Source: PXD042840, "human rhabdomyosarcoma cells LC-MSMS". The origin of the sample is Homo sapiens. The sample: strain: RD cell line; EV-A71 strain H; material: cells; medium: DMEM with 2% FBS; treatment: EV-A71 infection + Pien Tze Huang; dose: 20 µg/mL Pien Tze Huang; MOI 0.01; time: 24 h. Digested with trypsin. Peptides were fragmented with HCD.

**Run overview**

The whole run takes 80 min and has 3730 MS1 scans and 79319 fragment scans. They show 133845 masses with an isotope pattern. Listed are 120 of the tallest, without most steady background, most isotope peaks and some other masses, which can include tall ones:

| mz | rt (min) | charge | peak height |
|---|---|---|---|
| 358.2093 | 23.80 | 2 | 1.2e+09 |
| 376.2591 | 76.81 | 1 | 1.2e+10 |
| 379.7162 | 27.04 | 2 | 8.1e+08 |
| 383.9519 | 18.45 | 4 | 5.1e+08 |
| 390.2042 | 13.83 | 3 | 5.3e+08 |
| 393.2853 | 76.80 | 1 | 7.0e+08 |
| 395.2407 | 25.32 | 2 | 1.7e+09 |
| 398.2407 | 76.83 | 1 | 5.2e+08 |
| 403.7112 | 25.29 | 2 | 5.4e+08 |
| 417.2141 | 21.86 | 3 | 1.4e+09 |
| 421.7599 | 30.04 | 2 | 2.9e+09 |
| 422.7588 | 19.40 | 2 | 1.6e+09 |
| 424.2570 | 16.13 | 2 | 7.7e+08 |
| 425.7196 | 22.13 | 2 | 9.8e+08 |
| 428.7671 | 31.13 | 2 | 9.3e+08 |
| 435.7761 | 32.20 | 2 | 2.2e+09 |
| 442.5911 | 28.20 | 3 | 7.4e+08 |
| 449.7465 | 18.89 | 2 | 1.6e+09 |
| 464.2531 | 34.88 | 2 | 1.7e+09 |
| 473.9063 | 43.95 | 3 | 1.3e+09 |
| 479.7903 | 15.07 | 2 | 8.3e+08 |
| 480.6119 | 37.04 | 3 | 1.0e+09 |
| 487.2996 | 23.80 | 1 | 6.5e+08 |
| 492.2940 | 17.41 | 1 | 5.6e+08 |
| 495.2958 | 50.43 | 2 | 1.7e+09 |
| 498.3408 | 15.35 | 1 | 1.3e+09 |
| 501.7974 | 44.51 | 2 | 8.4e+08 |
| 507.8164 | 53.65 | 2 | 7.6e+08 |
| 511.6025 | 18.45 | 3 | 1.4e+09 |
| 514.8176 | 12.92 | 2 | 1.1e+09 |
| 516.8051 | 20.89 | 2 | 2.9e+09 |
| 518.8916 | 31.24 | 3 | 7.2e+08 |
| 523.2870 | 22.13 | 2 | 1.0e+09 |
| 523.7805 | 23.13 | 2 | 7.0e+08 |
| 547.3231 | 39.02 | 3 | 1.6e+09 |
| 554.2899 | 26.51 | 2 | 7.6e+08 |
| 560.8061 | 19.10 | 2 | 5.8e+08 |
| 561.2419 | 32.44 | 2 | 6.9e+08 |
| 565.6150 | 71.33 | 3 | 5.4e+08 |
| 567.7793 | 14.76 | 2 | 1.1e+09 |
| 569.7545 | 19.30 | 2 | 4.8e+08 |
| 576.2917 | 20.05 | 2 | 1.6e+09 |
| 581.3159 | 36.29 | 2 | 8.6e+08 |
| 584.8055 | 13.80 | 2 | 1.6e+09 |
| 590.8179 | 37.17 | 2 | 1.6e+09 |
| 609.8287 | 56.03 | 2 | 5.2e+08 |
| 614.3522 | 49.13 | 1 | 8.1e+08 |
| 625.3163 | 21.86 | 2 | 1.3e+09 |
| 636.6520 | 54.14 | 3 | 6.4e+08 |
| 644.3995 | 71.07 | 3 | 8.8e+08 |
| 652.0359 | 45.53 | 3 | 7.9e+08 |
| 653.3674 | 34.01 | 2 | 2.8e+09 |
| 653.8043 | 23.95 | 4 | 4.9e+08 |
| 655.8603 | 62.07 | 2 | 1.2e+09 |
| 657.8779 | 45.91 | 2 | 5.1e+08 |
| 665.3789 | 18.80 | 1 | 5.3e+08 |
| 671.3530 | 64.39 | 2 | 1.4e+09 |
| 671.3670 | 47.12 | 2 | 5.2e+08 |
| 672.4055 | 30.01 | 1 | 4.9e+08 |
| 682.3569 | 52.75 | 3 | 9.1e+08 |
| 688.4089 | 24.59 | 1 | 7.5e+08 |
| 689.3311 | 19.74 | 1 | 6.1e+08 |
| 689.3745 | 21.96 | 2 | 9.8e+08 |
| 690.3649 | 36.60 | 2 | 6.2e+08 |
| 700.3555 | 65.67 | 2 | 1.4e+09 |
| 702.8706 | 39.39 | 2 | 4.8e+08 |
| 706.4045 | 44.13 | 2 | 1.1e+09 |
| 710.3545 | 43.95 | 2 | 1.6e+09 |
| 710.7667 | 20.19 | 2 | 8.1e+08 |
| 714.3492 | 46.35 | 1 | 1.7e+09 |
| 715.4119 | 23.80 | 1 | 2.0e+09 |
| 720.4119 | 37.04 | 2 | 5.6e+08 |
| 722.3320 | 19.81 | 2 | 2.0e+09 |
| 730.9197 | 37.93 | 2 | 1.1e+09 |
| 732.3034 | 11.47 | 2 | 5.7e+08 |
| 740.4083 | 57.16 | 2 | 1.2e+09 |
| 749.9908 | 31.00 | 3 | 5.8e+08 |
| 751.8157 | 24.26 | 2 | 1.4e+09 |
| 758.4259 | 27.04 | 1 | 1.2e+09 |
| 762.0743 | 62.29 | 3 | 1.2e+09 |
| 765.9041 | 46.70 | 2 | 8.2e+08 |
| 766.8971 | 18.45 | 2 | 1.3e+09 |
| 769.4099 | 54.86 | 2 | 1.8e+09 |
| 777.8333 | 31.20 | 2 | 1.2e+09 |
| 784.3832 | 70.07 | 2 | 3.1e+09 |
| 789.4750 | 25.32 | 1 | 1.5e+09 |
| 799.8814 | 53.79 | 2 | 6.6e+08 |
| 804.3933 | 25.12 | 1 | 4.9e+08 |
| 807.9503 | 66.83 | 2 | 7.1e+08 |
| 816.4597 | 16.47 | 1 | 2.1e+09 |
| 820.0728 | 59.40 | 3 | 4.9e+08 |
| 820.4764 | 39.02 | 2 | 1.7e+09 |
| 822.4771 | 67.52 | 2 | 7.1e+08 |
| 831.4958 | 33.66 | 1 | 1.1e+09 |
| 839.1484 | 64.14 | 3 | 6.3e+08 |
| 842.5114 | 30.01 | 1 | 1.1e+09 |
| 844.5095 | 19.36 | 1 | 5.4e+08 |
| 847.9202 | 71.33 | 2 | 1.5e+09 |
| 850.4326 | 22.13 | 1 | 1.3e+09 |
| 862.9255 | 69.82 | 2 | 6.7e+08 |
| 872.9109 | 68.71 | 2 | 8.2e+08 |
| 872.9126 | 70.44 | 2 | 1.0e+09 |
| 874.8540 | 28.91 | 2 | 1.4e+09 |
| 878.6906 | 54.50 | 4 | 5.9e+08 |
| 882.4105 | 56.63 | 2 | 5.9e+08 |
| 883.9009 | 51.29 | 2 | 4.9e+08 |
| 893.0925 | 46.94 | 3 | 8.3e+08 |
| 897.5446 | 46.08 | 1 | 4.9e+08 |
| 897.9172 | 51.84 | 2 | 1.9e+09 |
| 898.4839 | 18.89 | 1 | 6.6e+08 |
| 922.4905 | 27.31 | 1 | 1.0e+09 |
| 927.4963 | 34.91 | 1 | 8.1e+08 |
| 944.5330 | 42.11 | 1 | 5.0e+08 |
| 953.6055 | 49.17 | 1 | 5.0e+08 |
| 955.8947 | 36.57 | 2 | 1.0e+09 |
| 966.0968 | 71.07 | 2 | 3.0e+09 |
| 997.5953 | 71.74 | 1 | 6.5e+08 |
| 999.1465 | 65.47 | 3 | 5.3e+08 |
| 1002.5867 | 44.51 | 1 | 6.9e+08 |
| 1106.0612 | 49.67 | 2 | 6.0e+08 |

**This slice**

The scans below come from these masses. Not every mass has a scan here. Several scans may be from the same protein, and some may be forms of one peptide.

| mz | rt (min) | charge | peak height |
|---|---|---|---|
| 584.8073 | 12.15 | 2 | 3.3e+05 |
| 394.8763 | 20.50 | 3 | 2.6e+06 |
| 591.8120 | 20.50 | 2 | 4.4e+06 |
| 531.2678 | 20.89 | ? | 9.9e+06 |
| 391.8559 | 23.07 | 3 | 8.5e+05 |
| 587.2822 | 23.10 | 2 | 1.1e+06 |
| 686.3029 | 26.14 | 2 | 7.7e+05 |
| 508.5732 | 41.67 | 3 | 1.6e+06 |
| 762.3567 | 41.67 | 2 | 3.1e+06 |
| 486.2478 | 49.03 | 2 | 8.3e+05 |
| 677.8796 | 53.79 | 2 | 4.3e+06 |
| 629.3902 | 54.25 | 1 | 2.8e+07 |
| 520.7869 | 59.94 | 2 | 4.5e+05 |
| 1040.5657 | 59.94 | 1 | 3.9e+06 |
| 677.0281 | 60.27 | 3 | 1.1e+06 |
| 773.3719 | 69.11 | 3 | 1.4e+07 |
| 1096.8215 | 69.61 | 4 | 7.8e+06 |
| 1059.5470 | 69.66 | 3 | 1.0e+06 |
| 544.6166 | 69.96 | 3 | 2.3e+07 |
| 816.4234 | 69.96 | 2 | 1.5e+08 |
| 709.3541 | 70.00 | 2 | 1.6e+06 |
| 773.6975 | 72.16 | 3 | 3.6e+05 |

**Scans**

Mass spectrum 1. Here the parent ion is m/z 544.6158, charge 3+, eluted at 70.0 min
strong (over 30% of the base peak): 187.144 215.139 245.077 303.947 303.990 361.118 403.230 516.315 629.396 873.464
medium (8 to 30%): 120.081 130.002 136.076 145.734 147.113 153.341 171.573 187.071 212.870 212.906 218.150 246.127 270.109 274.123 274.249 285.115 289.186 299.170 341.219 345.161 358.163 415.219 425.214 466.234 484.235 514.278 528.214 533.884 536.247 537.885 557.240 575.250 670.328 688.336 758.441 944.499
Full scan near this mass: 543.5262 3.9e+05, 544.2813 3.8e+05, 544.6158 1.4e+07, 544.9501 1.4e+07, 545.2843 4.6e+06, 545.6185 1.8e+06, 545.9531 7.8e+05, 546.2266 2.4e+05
Top hit: TIAEC[+57.0215]LADELINAAK (almost certain, 99%)
Source protein: Small ribosomal subunit protein uS7 (RPS5, P46782)
Peak assignments:
m/z 147.113: y1
m/z 218.150: y2
m/z 289.186: y3
m/z 403.230: y4
m/z 516.315: y5
m/z 629.396: y6
m/z 758.441: y7
m/z 873.464: y8
m/z 944.499: y9
m/z 215.139: b2
m/z 415.219: b4
m/z 575.250: b5
m/z 688.336: b6
m/z 557.240: b5-H2O
m/z 670.328: b6-H2O
m/z 187.144: a2
m/z 187.071: int AD
m/z 245.077: int DE
m/z 246.127: int C[+57.0215]L-CO
m/z 274.123: int C[+57.0215]L
m/z 299.170: int INA
m/z 341.219: int LIN
m/z 345.161: int C[+57.0215]LA
m/z 358.163: int DEL
m/z 361.118: int AEC[+57.0215]

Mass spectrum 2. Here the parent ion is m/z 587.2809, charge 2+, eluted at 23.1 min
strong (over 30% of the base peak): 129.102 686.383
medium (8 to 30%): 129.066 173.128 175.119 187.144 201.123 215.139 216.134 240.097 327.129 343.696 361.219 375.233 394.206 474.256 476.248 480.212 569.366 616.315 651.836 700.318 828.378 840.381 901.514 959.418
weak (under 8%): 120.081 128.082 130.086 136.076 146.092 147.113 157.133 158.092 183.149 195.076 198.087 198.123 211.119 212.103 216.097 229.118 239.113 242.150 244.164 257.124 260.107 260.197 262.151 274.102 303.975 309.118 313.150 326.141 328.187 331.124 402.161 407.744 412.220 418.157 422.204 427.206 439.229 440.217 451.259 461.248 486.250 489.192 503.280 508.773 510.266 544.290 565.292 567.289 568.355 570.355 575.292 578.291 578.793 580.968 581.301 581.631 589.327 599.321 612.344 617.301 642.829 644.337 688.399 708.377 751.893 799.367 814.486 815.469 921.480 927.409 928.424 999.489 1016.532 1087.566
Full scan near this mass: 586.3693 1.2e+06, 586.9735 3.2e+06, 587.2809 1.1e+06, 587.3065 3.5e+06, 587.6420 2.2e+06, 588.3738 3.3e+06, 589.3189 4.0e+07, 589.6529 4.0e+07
Top hit: TIMQLC[+57.0215]HDR (highly likely, 90%)
Source protein: DNA-directed RNA polymerases I, II, and III subunit RPABC1 (POLR2E, P19388)
Peak assignments:
m/z 175.119: y1
m/z 427.206: y3
m/z 700.318: y5
m/z 828.378: y6
m/z 959.418: y7
m/z 480.212: y7²⁺
m/z 215.139: b2
m/z 158.092: y1-NH3
m/z 187.144: a2
Probable second peptide in the scan: QQSIAGSADSKPIDVSR/3 at m/z 586.97, with b2 257.124, y2 262.151, y3 361.219, y4 476.248, y5 589.327, y6 686.383, y8 901.514, y9 1016.532

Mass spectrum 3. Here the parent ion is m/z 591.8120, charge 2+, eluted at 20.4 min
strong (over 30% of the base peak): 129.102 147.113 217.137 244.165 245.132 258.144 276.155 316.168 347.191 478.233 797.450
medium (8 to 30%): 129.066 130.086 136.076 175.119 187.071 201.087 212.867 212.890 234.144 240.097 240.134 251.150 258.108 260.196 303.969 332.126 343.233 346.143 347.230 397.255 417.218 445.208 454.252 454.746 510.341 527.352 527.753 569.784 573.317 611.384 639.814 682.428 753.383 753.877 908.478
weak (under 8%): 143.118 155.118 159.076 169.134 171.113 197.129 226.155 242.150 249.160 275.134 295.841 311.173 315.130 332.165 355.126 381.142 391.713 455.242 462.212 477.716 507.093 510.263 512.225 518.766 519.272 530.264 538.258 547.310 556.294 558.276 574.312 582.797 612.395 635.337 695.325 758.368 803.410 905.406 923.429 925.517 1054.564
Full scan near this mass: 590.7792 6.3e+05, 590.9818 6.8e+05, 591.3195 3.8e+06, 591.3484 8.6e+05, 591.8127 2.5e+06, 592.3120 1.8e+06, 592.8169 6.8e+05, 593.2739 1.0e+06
Top hit: AGEQDATIHLK (almost certain, 99%)
Source protein: Neural cell adhesion molecule 1 (NCAM1, P13591)
Peak assignments:
m/z 147.113: y1
m/z 260.196: y2
m/z 397.255: y3
m/z 510.341: y4
m/z 611.384: y5
m/z 682.428: y6
m/z 797.450: y7
m/z 925.517: y8
m/z 1054.564: y9
m/z 556.294: y10²⁺
m/z 129.066: b2
m/z 258.108: b3
m/z 923.429: b9
m/z 462.212: b9²⁺
m/z 518.766: b10²⁺
m/z 129.102: y1-H2O
m/z 130.086: y1-NH3
m/z 908.478: y8-NH3
m/z 454.252: y8-H2O²⁺
m/z 454.746: y8-NH3²⁺
m/z 519.272: y9-NH3²⁺
m/z 240.097: b3-H2O
m/z 905.406: b9-H2O
m/z 582.797: precursor-H2O²⁺
m/z 315.130: int GEQ

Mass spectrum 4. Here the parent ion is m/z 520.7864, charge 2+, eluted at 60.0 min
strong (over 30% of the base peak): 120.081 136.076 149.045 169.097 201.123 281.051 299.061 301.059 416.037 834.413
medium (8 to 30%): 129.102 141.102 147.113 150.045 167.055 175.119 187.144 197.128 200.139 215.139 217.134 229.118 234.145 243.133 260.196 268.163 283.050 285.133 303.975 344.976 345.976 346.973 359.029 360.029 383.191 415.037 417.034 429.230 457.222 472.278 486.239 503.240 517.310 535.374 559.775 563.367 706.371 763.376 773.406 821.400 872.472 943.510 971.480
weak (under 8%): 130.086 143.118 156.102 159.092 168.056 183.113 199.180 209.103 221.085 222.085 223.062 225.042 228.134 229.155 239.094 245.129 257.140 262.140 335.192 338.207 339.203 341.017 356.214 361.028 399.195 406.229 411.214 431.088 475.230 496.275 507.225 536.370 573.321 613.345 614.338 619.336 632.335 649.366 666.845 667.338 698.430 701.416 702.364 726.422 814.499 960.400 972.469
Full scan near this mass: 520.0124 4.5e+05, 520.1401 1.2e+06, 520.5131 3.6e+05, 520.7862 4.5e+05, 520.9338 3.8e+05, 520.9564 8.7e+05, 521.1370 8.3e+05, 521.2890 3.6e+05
Top hit: PAVAETPDIK (almost certain, 99%)
Source protein: Small ribosomal subunit protein uS7 (RPS5, P46782)
Peak assignments:
m/z 147.113: y1
m/z 260.196: y2
m/z 472.278: y4
m/z 573.321: y5
m/z 702.364: y6
m/z 773.406: y7
m/z 872.472: y8
m/z 943.510: y9
m/z 169.097: b2
m/z 268.163: b3
m/z 339.203: b4
m/z 129.102: y1-H2O
m/z 130.086: y1-NH3
m/z 141.102: a2

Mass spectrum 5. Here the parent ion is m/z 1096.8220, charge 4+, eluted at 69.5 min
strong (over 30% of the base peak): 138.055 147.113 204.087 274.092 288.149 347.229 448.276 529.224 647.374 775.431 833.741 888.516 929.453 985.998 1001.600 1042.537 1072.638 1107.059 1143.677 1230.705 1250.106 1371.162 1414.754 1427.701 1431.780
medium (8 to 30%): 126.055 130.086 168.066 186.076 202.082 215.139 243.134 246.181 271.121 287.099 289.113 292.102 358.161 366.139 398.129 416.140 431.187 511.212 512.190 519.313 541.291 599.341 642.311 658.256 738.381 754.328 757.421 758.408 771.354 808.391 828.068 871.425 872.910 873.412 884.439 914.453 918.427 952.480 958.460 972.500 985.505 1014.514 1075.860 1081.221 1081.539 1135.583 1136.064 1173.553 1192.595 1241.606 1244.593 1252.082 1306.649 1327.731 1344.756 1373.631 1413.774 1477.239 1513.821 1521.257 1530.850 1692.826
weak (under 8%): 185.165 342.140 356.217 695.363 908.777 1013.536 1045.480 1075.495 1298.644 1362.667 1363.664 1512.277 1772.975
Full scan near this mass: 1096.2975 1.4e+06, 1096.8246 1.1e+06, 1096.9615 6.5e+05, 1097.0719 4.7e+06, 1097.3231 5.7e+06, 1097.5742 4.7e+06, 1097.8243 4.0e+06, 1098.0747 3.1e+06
Top hit: no confident match

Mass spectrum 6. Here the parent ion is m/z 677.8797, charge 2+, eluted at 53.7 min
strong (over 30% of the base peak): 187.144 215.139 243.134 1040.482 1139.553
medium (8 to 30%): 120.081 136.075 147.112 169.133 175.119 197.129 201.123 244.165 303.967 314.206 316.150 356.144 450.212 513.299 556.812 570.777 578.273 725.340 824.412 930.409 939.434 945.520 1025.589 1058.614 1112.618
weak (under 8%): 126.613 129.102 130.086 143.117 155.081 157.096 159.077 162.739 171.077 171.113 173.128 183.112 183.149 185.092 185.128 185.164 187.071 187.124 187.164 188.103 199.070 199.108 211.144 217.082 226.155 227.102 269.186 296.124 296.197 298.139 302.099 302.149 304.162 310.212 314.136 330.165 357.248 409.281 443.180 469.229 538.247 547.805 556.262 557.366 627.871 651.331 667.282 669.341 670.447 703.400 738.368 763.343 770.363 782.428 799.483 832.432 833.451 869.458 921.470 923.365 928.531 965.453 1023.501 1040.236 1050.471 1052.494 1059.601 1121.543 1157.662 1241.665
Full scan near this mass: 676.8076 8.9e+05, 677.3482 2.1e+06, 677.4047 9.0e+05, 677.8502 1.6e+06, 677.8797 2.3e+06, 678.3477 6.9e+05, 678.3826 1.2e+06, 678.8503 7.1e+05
Top hit: IESPEEISLLPK (almost certain, 99%)
Source protein: 5-formyltetrahydrofolate cyclo-ligase (MTHFS, P49914)
Peak assignments:
m/z 147.112: y1
m/z 244.165: y2
m/z 357.248: y3
m/z 557.366: y5
m/z 670.447: y6
m/z 799.483: y7
m/z 928.531: y8
m/z 1025.589: y9
m/z 513.299: y9²⁺
m/z 1112.618: y10
m/z 556.812: y10²⁺
m/z 1241.665: y11
m/z 243.134: b2
m/z 330.165: b3
m/z 556.262: b5
m/z 129.102: y1-H2O
m/z 130.086: y1-NH3
m/z 226.155: y2-H2O
m/z 547.805: y10-H2O²⁺
m/z 538.247: b5-H2O
m/z 667.282: b6-H2O
m/z 215.139: a2
m/z 296.124: int ESP-H2O
m/z 314.136: int ESP
m/z 356.144: int PEE
m/z 443.180: int ESPE
m/z 469.229: int PEEI
m/z 669.341: int PEEISL
Probable second peptide in the scan: TIVTDVFQGSMR/2 at m/z 677.35, with y1 175.119, b3 314.206, y4 450.212, y5 578.273, y6 725.340, y7 824.412, y8 939.434, y9 1040.482, y10 1139.553

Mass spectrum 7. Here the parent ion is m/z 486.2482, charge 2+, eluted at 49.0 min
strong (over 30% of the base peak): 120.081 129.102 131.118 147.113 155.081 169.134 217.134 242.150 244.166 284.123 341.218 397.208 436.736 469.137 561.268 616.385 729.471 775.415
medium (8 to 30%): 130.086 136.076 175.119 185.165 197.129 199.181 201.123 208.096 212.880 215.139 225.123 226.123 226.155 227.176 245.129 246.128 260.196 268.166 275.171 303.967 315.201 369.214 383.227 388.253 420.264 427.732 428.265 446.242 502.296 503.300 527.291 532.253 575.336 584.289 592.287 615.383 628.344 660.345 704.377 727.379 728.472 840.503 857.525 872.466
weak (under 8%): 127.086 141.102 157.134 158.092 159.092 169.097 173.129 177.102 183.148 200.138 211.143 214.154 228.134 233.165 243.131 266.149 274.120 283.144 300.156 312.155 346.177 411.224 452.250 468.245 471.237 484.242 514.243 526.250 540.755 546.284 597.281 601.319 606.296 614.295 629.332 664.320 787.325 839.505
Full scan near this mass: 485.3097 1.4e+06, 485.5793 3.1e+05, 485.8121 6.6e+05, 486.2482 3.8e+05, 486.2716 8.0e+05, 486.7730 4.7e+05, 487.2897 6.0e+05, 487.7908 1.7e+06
Top hit: [-17.0265]-QSLVDMAPK (highly likely, 85%)
Source protein: DNA-directed RNA polymerases I, II, and III subunit RPABC1 (POLR2E, P19388)
Peak assignments:
m/z 147.113: y1
m/z 244.166: y2
m/z 315.201: y3
m/z 446.242: y4
m/z 561.268: y5
m/z 660.345: y6
m/z 312.155: b3
m/z 411.224: b4
m/z 526.250: b5
m/z 129.102: y1-H2O
m/z 130.086: y1-NH3
m/z 226.155: y2-H2O
m/z 383.227: a4
Probable second peptide in the scan: LQILNLGAK/2 at m/z 485.31, with b2 242.150, y3 275.171, y4 388.253, y5 502.296, y6 615.383

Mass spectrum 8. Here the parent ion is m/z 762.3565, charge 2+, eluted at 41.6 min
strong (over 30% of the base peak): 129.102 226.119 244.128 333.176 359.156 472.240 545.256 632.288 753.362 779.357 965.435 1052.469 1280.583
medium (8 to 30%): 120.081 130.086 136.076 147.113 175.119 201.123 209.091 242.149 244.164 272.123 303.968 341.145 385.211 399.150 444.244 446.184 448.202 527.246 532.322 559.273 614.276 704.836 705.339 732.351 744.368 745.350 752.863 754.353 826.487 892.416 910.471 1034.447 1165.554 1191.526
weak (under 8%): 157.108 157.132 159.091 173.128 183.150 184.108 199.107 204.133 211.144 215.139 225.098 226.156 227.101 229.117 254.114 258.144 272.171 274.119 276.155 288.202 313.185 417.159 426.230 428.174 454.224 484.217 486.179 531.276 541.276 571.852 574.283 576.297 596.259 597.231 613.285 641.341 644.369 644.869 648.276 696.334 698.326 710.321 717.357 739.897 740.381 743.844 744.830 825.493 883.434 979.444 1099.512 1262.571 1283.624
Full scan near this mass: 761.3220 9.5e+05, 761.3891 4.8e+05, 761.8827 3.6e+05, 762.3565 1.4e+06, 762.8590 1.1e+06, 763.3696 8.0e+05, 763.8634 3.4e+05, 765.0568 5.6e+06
Top hit: DKDISWFSPN[+0.9840]GEK (almost certain, 99%)
Source protein: Neural cell adhesion molecule 1 (NCAM1, P13591)
Peak assignments:
m/z 147.113: y1
m/z 276.155: y2
m/z 333.176: y3
m/z 448.202: y4
m/z 545.256: y5
m/z 632.288: y6
m/z 779.357: y7
m/z 965.435: y8
m/z 1052.469: y9
m/z 1165.554: y10
m/z 1280.583: y11
m/z 704.836: y12²⁺
m/z 244.128: b2
m/z 359.156: b3
m/z 472.240: b4
m/z 559.273: b5
m/z 745.350: b6
m/z 892.416: b7
m/z 979.444: b8
m/z 1191.526: b10
m/z 129.102: y1-H2O
m/z 130.086: y1-NH3
m/z 258.144: y2-H2O
m/z 527.246: y5-H2O
m/z 614.276: y6-H2O
m/z 1034.447: y9-H2O
m/z 1262.571: y11-H2O
m/z 696.334: y12-NH3²⁺
m/z 226.119: b2-H2O
m/z 227.101: b2-NH3
m/z 341.145: b3-H2O
m/z 454.224: b4-H2O
m/z 444.244: a4
m/z 531.276: a5
m/z 717.357: a6
m/z 173.128: int IS-CO
m/z 201.123: int IS
m/z 229.117: int DI
m/z 274.119: int SW
m/z 399.150: int PN[+0.9840]GE
m/z 120.081: imm F
m/z 159.091: imm W
m/z 705.339: y12²⁺ iso1

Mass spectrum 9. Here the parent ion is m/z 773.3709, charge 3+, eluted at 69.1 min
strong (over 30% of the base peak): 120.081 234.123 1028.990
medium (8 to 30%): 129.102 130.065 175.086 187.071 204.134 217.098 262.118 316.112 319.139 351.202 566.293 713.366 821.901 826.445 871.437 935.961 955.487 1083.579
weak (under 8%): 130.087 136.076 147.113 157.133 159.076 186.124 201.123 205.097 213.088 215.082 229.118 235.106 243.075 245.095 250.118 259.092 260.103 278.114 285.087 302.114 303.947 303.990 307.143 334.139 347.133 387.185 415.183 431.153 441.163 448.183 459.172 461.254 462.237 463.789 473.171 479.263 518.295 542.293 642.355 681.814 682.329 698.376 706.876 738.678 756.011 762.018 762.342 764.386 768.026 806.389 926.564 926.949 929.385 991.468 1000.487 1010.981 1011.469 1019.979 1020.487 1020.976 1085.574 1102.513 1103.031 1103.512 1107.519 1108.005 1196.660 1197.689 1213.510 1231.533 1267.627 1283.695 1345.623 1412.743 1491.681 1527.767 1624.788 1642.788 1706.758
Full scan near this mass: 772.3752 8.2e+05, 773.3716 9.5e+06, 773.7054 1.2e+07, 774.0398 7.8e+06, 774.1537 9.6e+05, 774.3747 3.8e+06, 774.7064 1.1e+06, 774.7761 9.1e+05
Top hit: NFGEEVDDESLKELFSQFGK (almost certain, 99%)
Source protein: Polyadenylate-binding protein 4 (PABPC4, Q13310)
Peak assignments:
m/z 147.113: y1
m/z 204.134: y2
m/z 351.202: y3
m/z 479.263: y4
m/z 566.293: y5
m/z 713.366: y6
m/z 826.445: y7
m/z 955.487: y8
m/z 1083.579: y9
m/z 542.293: y9²⁺
m/z 1196.660: y10
m/z 1283.695: y11
m/z 642.355: y11²⁺
m/z 1412.743: y12
m/z 706.876: y12²⁺
m/z 1527.767: y13
m/z 764.386: y13²⁺
m/z 1642.788: y14
m/z 821.901: y14²⁺
m/z 871.437: y15²⁺
m/z 935.961: y16²⁺
m/z 1000.487: y17²⁺
m/z 1028.990: y18²⁺
m/z 1102.513: y19²⁺
m/z 262.118: b2
m/z 319.139: b3
m/z 448.183: b4
m/z 129.102: y1-H2O
m/z 130.087: y1-NH3
m/z 186.124: y2-H2O
m/z 461.254: y4-H2O
m/z 462.237: y4-NH3
m/z 1624.788: y14-H2O
m/z 926.949: y16-H2O²⁺
m/z 991.468: y17-H2O²⁺
m/z 1019.979: y18-H2O²⁺
m/z 1020.487: y18-NH3²⁺
m/z 245.095: b2-NH3
m/z 302.114: b3-NH3
m/z 431.153: b4-NH3
m/z 234.123: a2
m/z 159.076: int GE-CO
m/z 187.071: int GE
m/z 201.123: int SL
m/z 205.097: int FG
m/z 217.098: int FS-H2O
m/z 229.118: int EV
m/z 235.106: int FS
m/z 259.092: int EE
m/z 316.112: int GEE
m/z 334.139: int FGE
m/z 415.183: int GEEV
m/z 459.172: int EVDD
m/z 518.295: int KELF
m/z 120.081: imm F

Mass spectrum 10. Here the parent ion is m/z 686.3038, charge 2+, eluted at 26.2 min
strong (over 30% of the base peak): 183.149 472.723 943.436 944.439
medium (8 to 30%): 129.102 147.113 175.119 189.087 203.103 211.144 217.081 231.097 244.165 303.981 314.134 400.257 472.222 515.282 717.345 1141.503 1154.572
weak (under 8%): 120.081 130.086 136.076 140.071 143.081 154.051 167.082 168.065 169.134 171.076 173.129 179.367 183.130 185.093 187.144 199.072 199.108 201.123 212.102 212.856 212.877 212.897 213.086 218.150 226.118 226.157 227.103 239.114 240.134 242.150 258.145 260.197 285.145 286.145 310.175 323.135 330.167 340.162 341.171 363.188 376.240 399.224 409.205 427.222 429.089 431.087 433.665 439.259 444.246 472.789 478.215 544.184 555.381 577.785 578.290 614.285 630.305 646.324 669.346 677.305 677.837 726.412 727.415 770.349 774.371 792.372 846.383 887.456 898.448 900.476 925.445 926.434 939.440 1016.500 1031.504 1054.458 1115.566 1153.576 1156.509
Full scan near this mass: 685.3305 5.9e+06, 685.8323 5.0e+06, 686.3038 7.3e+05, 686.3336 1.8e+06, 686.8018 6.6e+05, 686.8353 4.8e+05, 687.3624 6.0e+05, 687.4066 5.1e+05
Top hit: TESDFSNLDSEK (highly likely, 90%)
Source protein: tRNA N(3)-cytidine methyltransferase METTL8, mitochondrial (METTL8, Q9H825)
Peak assignments:
m/z 147.113: y1
m/z 363.188: y3
m/z 478.215: y4
m/z 792.372: y7
m/z 939.440: y8
m/z 1054.458: y9
m/z 1141.503: y10
m/z 231.097: b2
m/z 129.102: y1-H2O
m/z 130.086: y1-NH3
m/z 258.145: y2-H2O
m/z 774.371: y7-H2O
m/z 213.086: b2-H2O
m/z 203.103: a2
m/z 120.081: imm F

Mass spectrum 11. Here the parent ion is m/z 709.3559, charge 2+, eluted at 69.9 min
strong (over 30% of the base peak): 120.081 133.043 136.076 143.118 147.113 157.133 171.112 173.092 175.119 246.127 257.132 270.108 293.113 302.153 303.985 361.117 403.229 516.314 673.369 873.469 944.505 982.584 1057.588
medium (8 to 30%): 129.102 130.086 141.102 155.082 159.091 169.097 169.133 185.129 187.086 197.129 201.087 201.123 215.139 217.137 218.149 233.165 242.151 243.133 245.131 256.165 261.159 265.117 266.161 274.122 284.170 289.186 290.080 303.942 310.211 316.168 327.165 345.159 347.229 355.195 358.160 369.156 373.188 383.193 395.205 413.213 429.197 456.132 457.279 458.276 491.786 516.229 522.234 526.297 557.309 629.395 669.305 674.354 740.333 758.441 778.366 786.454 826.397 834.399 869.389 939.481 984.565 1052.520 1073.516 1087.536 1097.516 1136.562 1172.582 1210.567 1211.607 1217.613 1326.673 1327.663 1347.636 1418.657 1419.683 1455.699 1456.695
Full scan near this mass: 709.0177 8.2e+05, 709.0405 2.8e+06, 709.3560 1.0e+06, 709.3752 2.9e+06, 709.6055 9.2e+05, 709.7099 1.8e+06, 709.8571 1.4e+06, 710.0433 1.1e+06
Relative to scan 1, the neutral mass is about 214.13 Da lighter. Shared peaks include that scan's y2, y3, y4, y5, y6, y7, y8 and y9. Moved by the same mass: that scan's b4 to 201.087 (b2 here), b5 to 361.117 (b3 here).
Top hit: AEC[+57.0215]LADELINAAK (almost certain, 99%)
Source protein: Small ribosomal subunit protein uS7 (RPS5, P46782)
Peak assignments:
m/z 147.113: y1
m/z 218.149: y2
m/z 289.186: y3
m/z 403.229: y4
m/z 516.314: y5
m/z 629.395: y6
m/z 758.441: y7
m/z 873.469: y8
m/z 944.505: y9
m/z 1057.588: y10
m/z 1217.613: y11
m/z 201.087: b2
m/z 361.117: b3
m/z 129.102: y1-H2O
m/z 130.086: y1-NH3
m/z 201.123: y2-NH3
m/z 173.092: a2
m/z 345.159: int C[+57.0215]LA
m/z 358.160: int DEL
m/z 429.197: int LADE
m/z 133.043: imm C(cam)

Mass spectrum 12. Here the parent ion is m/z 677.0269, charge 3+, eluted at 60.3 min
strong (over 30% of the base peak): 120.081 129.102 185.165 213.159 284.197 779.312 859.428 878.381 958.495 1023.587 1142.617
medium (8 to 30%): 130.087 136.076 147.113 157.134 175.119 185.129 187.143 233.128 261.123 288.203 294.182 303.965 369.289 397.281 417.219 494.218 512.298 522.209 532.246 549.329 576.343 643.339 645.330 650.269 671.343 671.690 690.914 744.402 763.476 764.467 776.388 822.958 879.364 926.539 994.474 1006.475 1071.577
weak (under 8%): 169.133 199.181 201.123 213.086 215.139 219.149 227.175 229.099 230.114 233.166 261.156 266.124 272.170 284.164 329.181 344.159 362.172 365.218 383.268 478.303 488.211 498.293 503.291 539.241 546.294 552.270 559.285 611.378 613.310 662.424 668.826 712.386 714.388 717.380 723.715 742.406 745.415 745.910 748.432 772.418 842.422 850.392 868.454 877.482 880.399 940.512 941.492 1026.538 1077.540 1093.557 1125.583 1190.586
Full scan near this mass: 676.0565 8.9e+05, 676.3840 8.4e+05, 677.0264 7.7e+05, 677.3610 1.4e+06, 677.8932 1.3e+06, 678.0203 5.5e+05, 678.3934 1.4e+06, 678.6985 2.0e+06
Top hit: C[+39.9949]LQHQEVKPYTLALAFK (more likely than not, 70%)
Source protein: 5-formyltetrahydrofolate cyclo-ligase (MTHFS, P49914), if the peptide is right
Peak assignments:
m/z 147.113: y1
m/z 294.182: y2
m/z 365.218: y3
m/z 478.303: y4
m/z 662.424: y6
m/z 763.476: y7
m/z 926.539: y8
m/z 1023.587: y9
m/z 512.298: y9²⁺
m/z 576.343: y10²⁺
m/z 822.958: y14²⁺
m/z 522.209: b4
m/z 650.269: b5
m/z 779.312: b6
m/z 878.381: b7
m/z 1006.475: b8
m/z 552.270: b9²⁺
m/z 776.388: b13²⁺
m/z 868.454: b15²⁺
m/z 129.102: y1-H2O
m/z 130.087: y1-NH3
m/z 503.291: y9-H2O²⁺
m/z 745.415: y13-H2O²⁺
m/z 745.910: y13-NH3²⁺
m/z 859.428: b15-H2O²⁺
m/z 229.099: a2
m/z 494.218: a4
m/z 850.392: a7
m/z 671.343: precursor-NH3³⁺
m/z 344.159: int PYT-H2O
m/z 362.172: int PYT
m/z 546.294: int PYTLA
m/z 120.081: imm F
m/z 136.076: imm Y

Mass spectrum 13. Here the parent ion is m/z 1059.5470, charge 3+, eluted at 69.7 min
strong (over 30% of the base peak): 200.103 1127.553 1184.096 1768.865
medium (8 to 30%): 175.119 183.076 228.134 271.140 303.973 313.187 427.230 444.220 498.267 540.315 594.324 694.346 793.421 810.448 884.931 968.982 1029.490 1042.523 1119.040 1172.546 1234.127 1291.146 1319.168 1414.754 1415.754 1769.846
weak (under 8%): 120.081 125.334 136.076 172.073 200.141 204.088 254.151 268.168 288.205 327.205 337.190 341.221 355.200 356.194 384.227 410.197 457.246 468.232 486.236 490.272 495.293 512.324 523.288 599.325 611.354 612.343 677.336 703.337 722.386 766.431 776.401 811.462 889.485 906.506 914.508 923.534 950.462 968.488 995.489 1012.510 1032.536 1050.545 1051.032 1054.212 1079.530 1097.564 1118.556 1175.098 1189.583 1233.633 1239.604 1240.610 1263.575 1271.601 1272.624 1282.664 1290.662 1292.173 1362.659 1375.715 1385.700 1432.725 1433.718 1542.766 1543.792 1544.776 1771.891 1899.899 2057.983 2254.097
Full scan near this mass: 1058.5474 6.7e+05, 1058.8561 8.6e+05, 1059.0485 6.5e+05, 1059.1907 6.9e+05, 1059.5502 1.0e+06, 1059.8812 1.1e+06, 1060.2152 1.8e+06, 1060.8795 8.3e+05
Top hit: VVNQLAAAYEQDLLPGGC[+57.0215]TLRITVEDSDK as its M+1 isotope (about even, 50%)
Source protein: Mitochondrial disaggregase (CLPB, Q9H078), if the peptide is right
Peak assignments:
m/z 1240.610: y22²⁺
m/z 313.187: b3
m/z 1899.899: b18
m/z 1292.173: b24²⁺
m/z 1042.523: b10-NH3
m/z 1233.633: b23-H2O²⁺
m/z 1234.127: b23-NH3²⁺
m/z 136.076: imm Y

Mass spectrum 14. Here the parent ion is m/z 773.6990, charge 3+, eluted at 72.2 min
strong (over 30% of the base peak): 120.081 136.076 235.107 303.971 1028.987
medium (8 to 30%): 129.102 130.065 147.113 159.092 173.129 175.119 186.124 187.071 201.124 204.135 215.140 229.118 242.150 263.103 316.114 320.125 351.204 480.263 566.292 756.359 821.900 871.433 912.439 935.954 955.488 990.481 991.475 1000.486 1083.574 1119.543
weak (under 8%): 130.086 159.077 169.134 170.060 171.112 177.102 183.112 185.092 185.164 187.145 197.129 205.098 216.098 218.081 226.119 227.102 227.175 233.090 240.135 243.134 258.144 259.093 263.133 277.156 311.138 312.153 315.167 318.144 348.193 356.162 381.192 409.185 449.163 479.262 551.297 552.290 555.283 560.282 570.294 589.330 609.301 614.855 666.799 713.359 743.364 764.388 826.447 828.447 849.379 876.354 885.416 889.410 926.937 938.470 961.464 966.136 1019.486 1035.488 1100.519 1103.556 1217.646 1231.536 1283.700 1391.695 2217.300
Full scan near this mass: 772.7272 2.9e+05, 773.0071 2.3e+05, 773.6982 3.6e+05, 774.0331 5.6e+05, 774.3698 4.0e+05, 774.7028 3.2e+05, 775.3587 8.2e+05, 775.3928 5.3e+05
Relative to scan 9, this peptide measures about 0.98 Da heavier. The peaks in common include scan 9's y9, y11, y13²⁺, y14²⁺, y15²⁺, y16²⁺, y17²⁺ and y18²⁺. Shifted by that mass: that scan's b2 to 263.103, b3 to 320.125, b4 to 449.163.
Top hit: N[+0.9840]FGEEVDDESLKELFSQFGK (almost certain, 98%)
Source protein: Polyadenylate-binding protein 4 (PABPC4, Q13310)
Peak assignments:
m/z 147.113: y1
m/z 204.135: y2
m/z 351.204: y3
m/z 479.262: y4
m/z 240.135: y4²⁺
m/z 566.292: y5
m/z 713.359: y6
m/z 826.447: y7
m/z 955.488: y8
m/z 1083.574: y9
m/z 1283.700: y11
m/z 764.388: y13²⁺
m/z 821.900: y14²⁺
m/z 871.433: y15²⁺
m/z 935.954: y16²⁺
m/z 1000.486: y17²⁺
m/z 1028.987: y18²⁺
m/z 263.103: b2
m/z 320.125: b3
m/z 449.163: b4
m/z 129.102: y1-H2O
m/z 130.086: y1-NH3
m/z 186.124: y2-H2O
m/z 938.470: y8-NH3
m/z 991.475: y17-H2O²⁺
m/z 235.107: a2
m/z 159.077: int GE-CO
m/z 173.129: int SL-CO
m/z 177.102: int FG-CO
m/z 183.112: int SL-H2O
m/z 187.071: int GE
m/z 201.124: int SL
m/z 205.098: int FG
m/z 215.140: int EL-CO
m/z 216.098: int SQ
m/z 229.118: int EV
m/z 243.134: int EL
m/z 258.144: int KE
m/z 259.093: int EE
m/z 316.114: int GEE
m/z 348.193: int LFS
m/z 120.081: imm F

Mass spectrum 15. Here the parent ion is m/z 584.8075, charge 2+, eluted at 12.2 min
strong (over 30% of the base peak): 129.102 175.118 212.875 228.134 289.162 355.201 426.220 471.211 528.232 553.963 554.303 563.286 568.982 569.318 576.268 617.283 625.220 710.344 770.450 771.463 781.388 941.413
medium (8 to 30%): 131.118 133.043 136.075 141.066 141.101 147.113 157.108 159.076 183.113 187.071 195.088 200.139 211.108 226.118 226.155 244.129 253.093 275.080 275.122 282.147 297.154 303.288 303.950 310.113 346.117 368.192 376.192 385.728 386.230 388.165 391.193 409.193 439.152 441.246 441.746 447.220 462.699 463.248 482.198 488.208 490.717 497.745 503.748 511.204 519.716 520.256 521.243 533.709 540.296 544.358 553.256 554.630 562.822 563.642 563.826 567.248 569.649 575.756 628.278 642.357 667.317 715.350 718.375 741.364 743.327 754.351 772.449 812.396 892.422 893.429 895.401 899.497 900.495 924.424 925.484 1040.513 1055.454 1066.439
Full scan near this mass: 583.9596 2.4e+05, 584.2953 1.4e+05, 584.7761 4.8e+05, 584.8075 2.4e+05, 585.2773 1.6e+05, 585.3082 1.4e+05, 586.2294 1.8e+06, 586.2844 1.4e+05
Top hit: KDLAIHDNSR (highly likely, 90%)
Source protein: Protein unc-45 homolog B (UNC45B, Q8IWX7)
Peak assignments:
m/z 175.118: y1
m/z 376.192: y3
m/z 628.278: y5
m/z 741.364: y6
m/z 812.396: y7
m/z 925.484: y8
m/z 463.248: y8²⁺
m/z 1040.513: y9
m/z 244.129: b2
m/z 497.745: b9²⁺
m/z 157.108: y1-H2O
m/z 226.118: b2-H2O
Probable second peptide in the scan: LNC[+57.0215]AFHHNR/2 at m/z 584.78, with b2 228.134, y2 289.162, b3 388.165, y3 426.220, y5 710.344, b6 743.327, y6 781.388, y7 941.413, y8 1055.454

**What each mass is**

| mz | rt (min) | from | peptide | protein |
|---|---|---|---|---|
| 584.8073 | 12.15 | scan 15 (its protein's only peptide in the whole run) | KDLAIHDNSR | UNC45B (rests on one peptide) |
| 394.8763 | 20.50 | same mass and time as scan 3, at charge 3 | AGEQDATIHLK | NCAM1 |
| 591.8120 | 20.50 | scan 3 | AGEQDATIHLK | NCAM1 |
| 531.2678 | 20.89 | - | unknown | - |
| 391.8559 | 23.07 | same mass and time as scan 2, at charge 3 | TIMQLC[+57.0215]HDR | POLR2E |
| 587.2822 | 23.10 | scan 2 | TIMQLC[+57.0215]HDR | POLR2E |
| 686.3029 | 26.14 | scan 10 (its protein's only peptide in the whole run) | TESDFSNLDSEK | METTL8 (rests on one peptide) |
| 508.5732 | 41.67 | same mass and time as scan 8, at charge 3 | DKDISWFSPN[+0.9840]GEK | NCAM1 |
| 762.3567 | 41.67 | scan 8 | DKDISWFSPN[+0.9840]GEK | NCAM1 |
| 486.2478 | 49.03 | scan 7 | [-17.0265]-QSLVDMAPK | POLR2E |
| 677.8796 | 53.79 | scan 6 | IESPEEISLLPK | MTHFS |
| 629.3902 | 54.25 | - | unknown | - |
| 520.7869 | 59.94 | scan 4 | PAVAETPDIK | RPS5 |
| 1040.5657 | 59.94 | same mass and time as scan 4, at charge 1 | PAVAETPDIK | RPS5 |
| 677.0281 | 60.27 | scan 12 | C[+39.9949]LQHQEVKPYTLALAFK (uncertain) | MTHFS, if the peptide is right |
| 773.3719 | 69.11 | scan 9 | NFGEEVDDESLKELFSQFGK | PABPC4 |
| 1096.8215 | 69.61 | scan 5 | unknown | - |
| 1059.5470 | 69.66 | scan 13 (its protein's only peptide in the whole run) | VVNQLAAAYEQDLLPGGC[+57.0215]TLRITVEDSDK as its M+1 isotope (only a guess) | CLPB, if the peptide is right (rests on one peptide) |
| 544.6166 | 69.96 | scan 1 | TIAEC[+57.0215]LADELINAAK | RPS5 |
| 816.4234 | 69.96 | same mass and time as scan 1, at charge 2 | TIAEC[+57.0215]LADELINAAK | RPS5 |
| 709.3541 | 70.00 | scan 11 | AEC[+57.0215]LADELINAAK | RPS5 |
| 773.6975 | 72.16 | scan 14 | N[+0.9840]FGEEVDDESLKELFSQFGK | PABPC4 |

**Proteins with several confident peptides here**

- Scans 1, 4 and 11: 3 peptides of Small ribosomal subunit protein uS7 (RPS5, P46782). These scans cover residues 9-18 and 168-182 of its 204 residues.
- Scans 2 and 7: 2 peptides of DNA-directed RNA polymerases I, II, and III subunit RPABC1 (POLR2E, P19388). These scans cover residues 16-24 and 116-124 of its 210 residues.
- Scans 3 and 8: 2 peptides of Neural cell adhesion molecule 1 (NCAM1, P13591). These scans cover residues 49-61 and 293-303 of its 858 residues.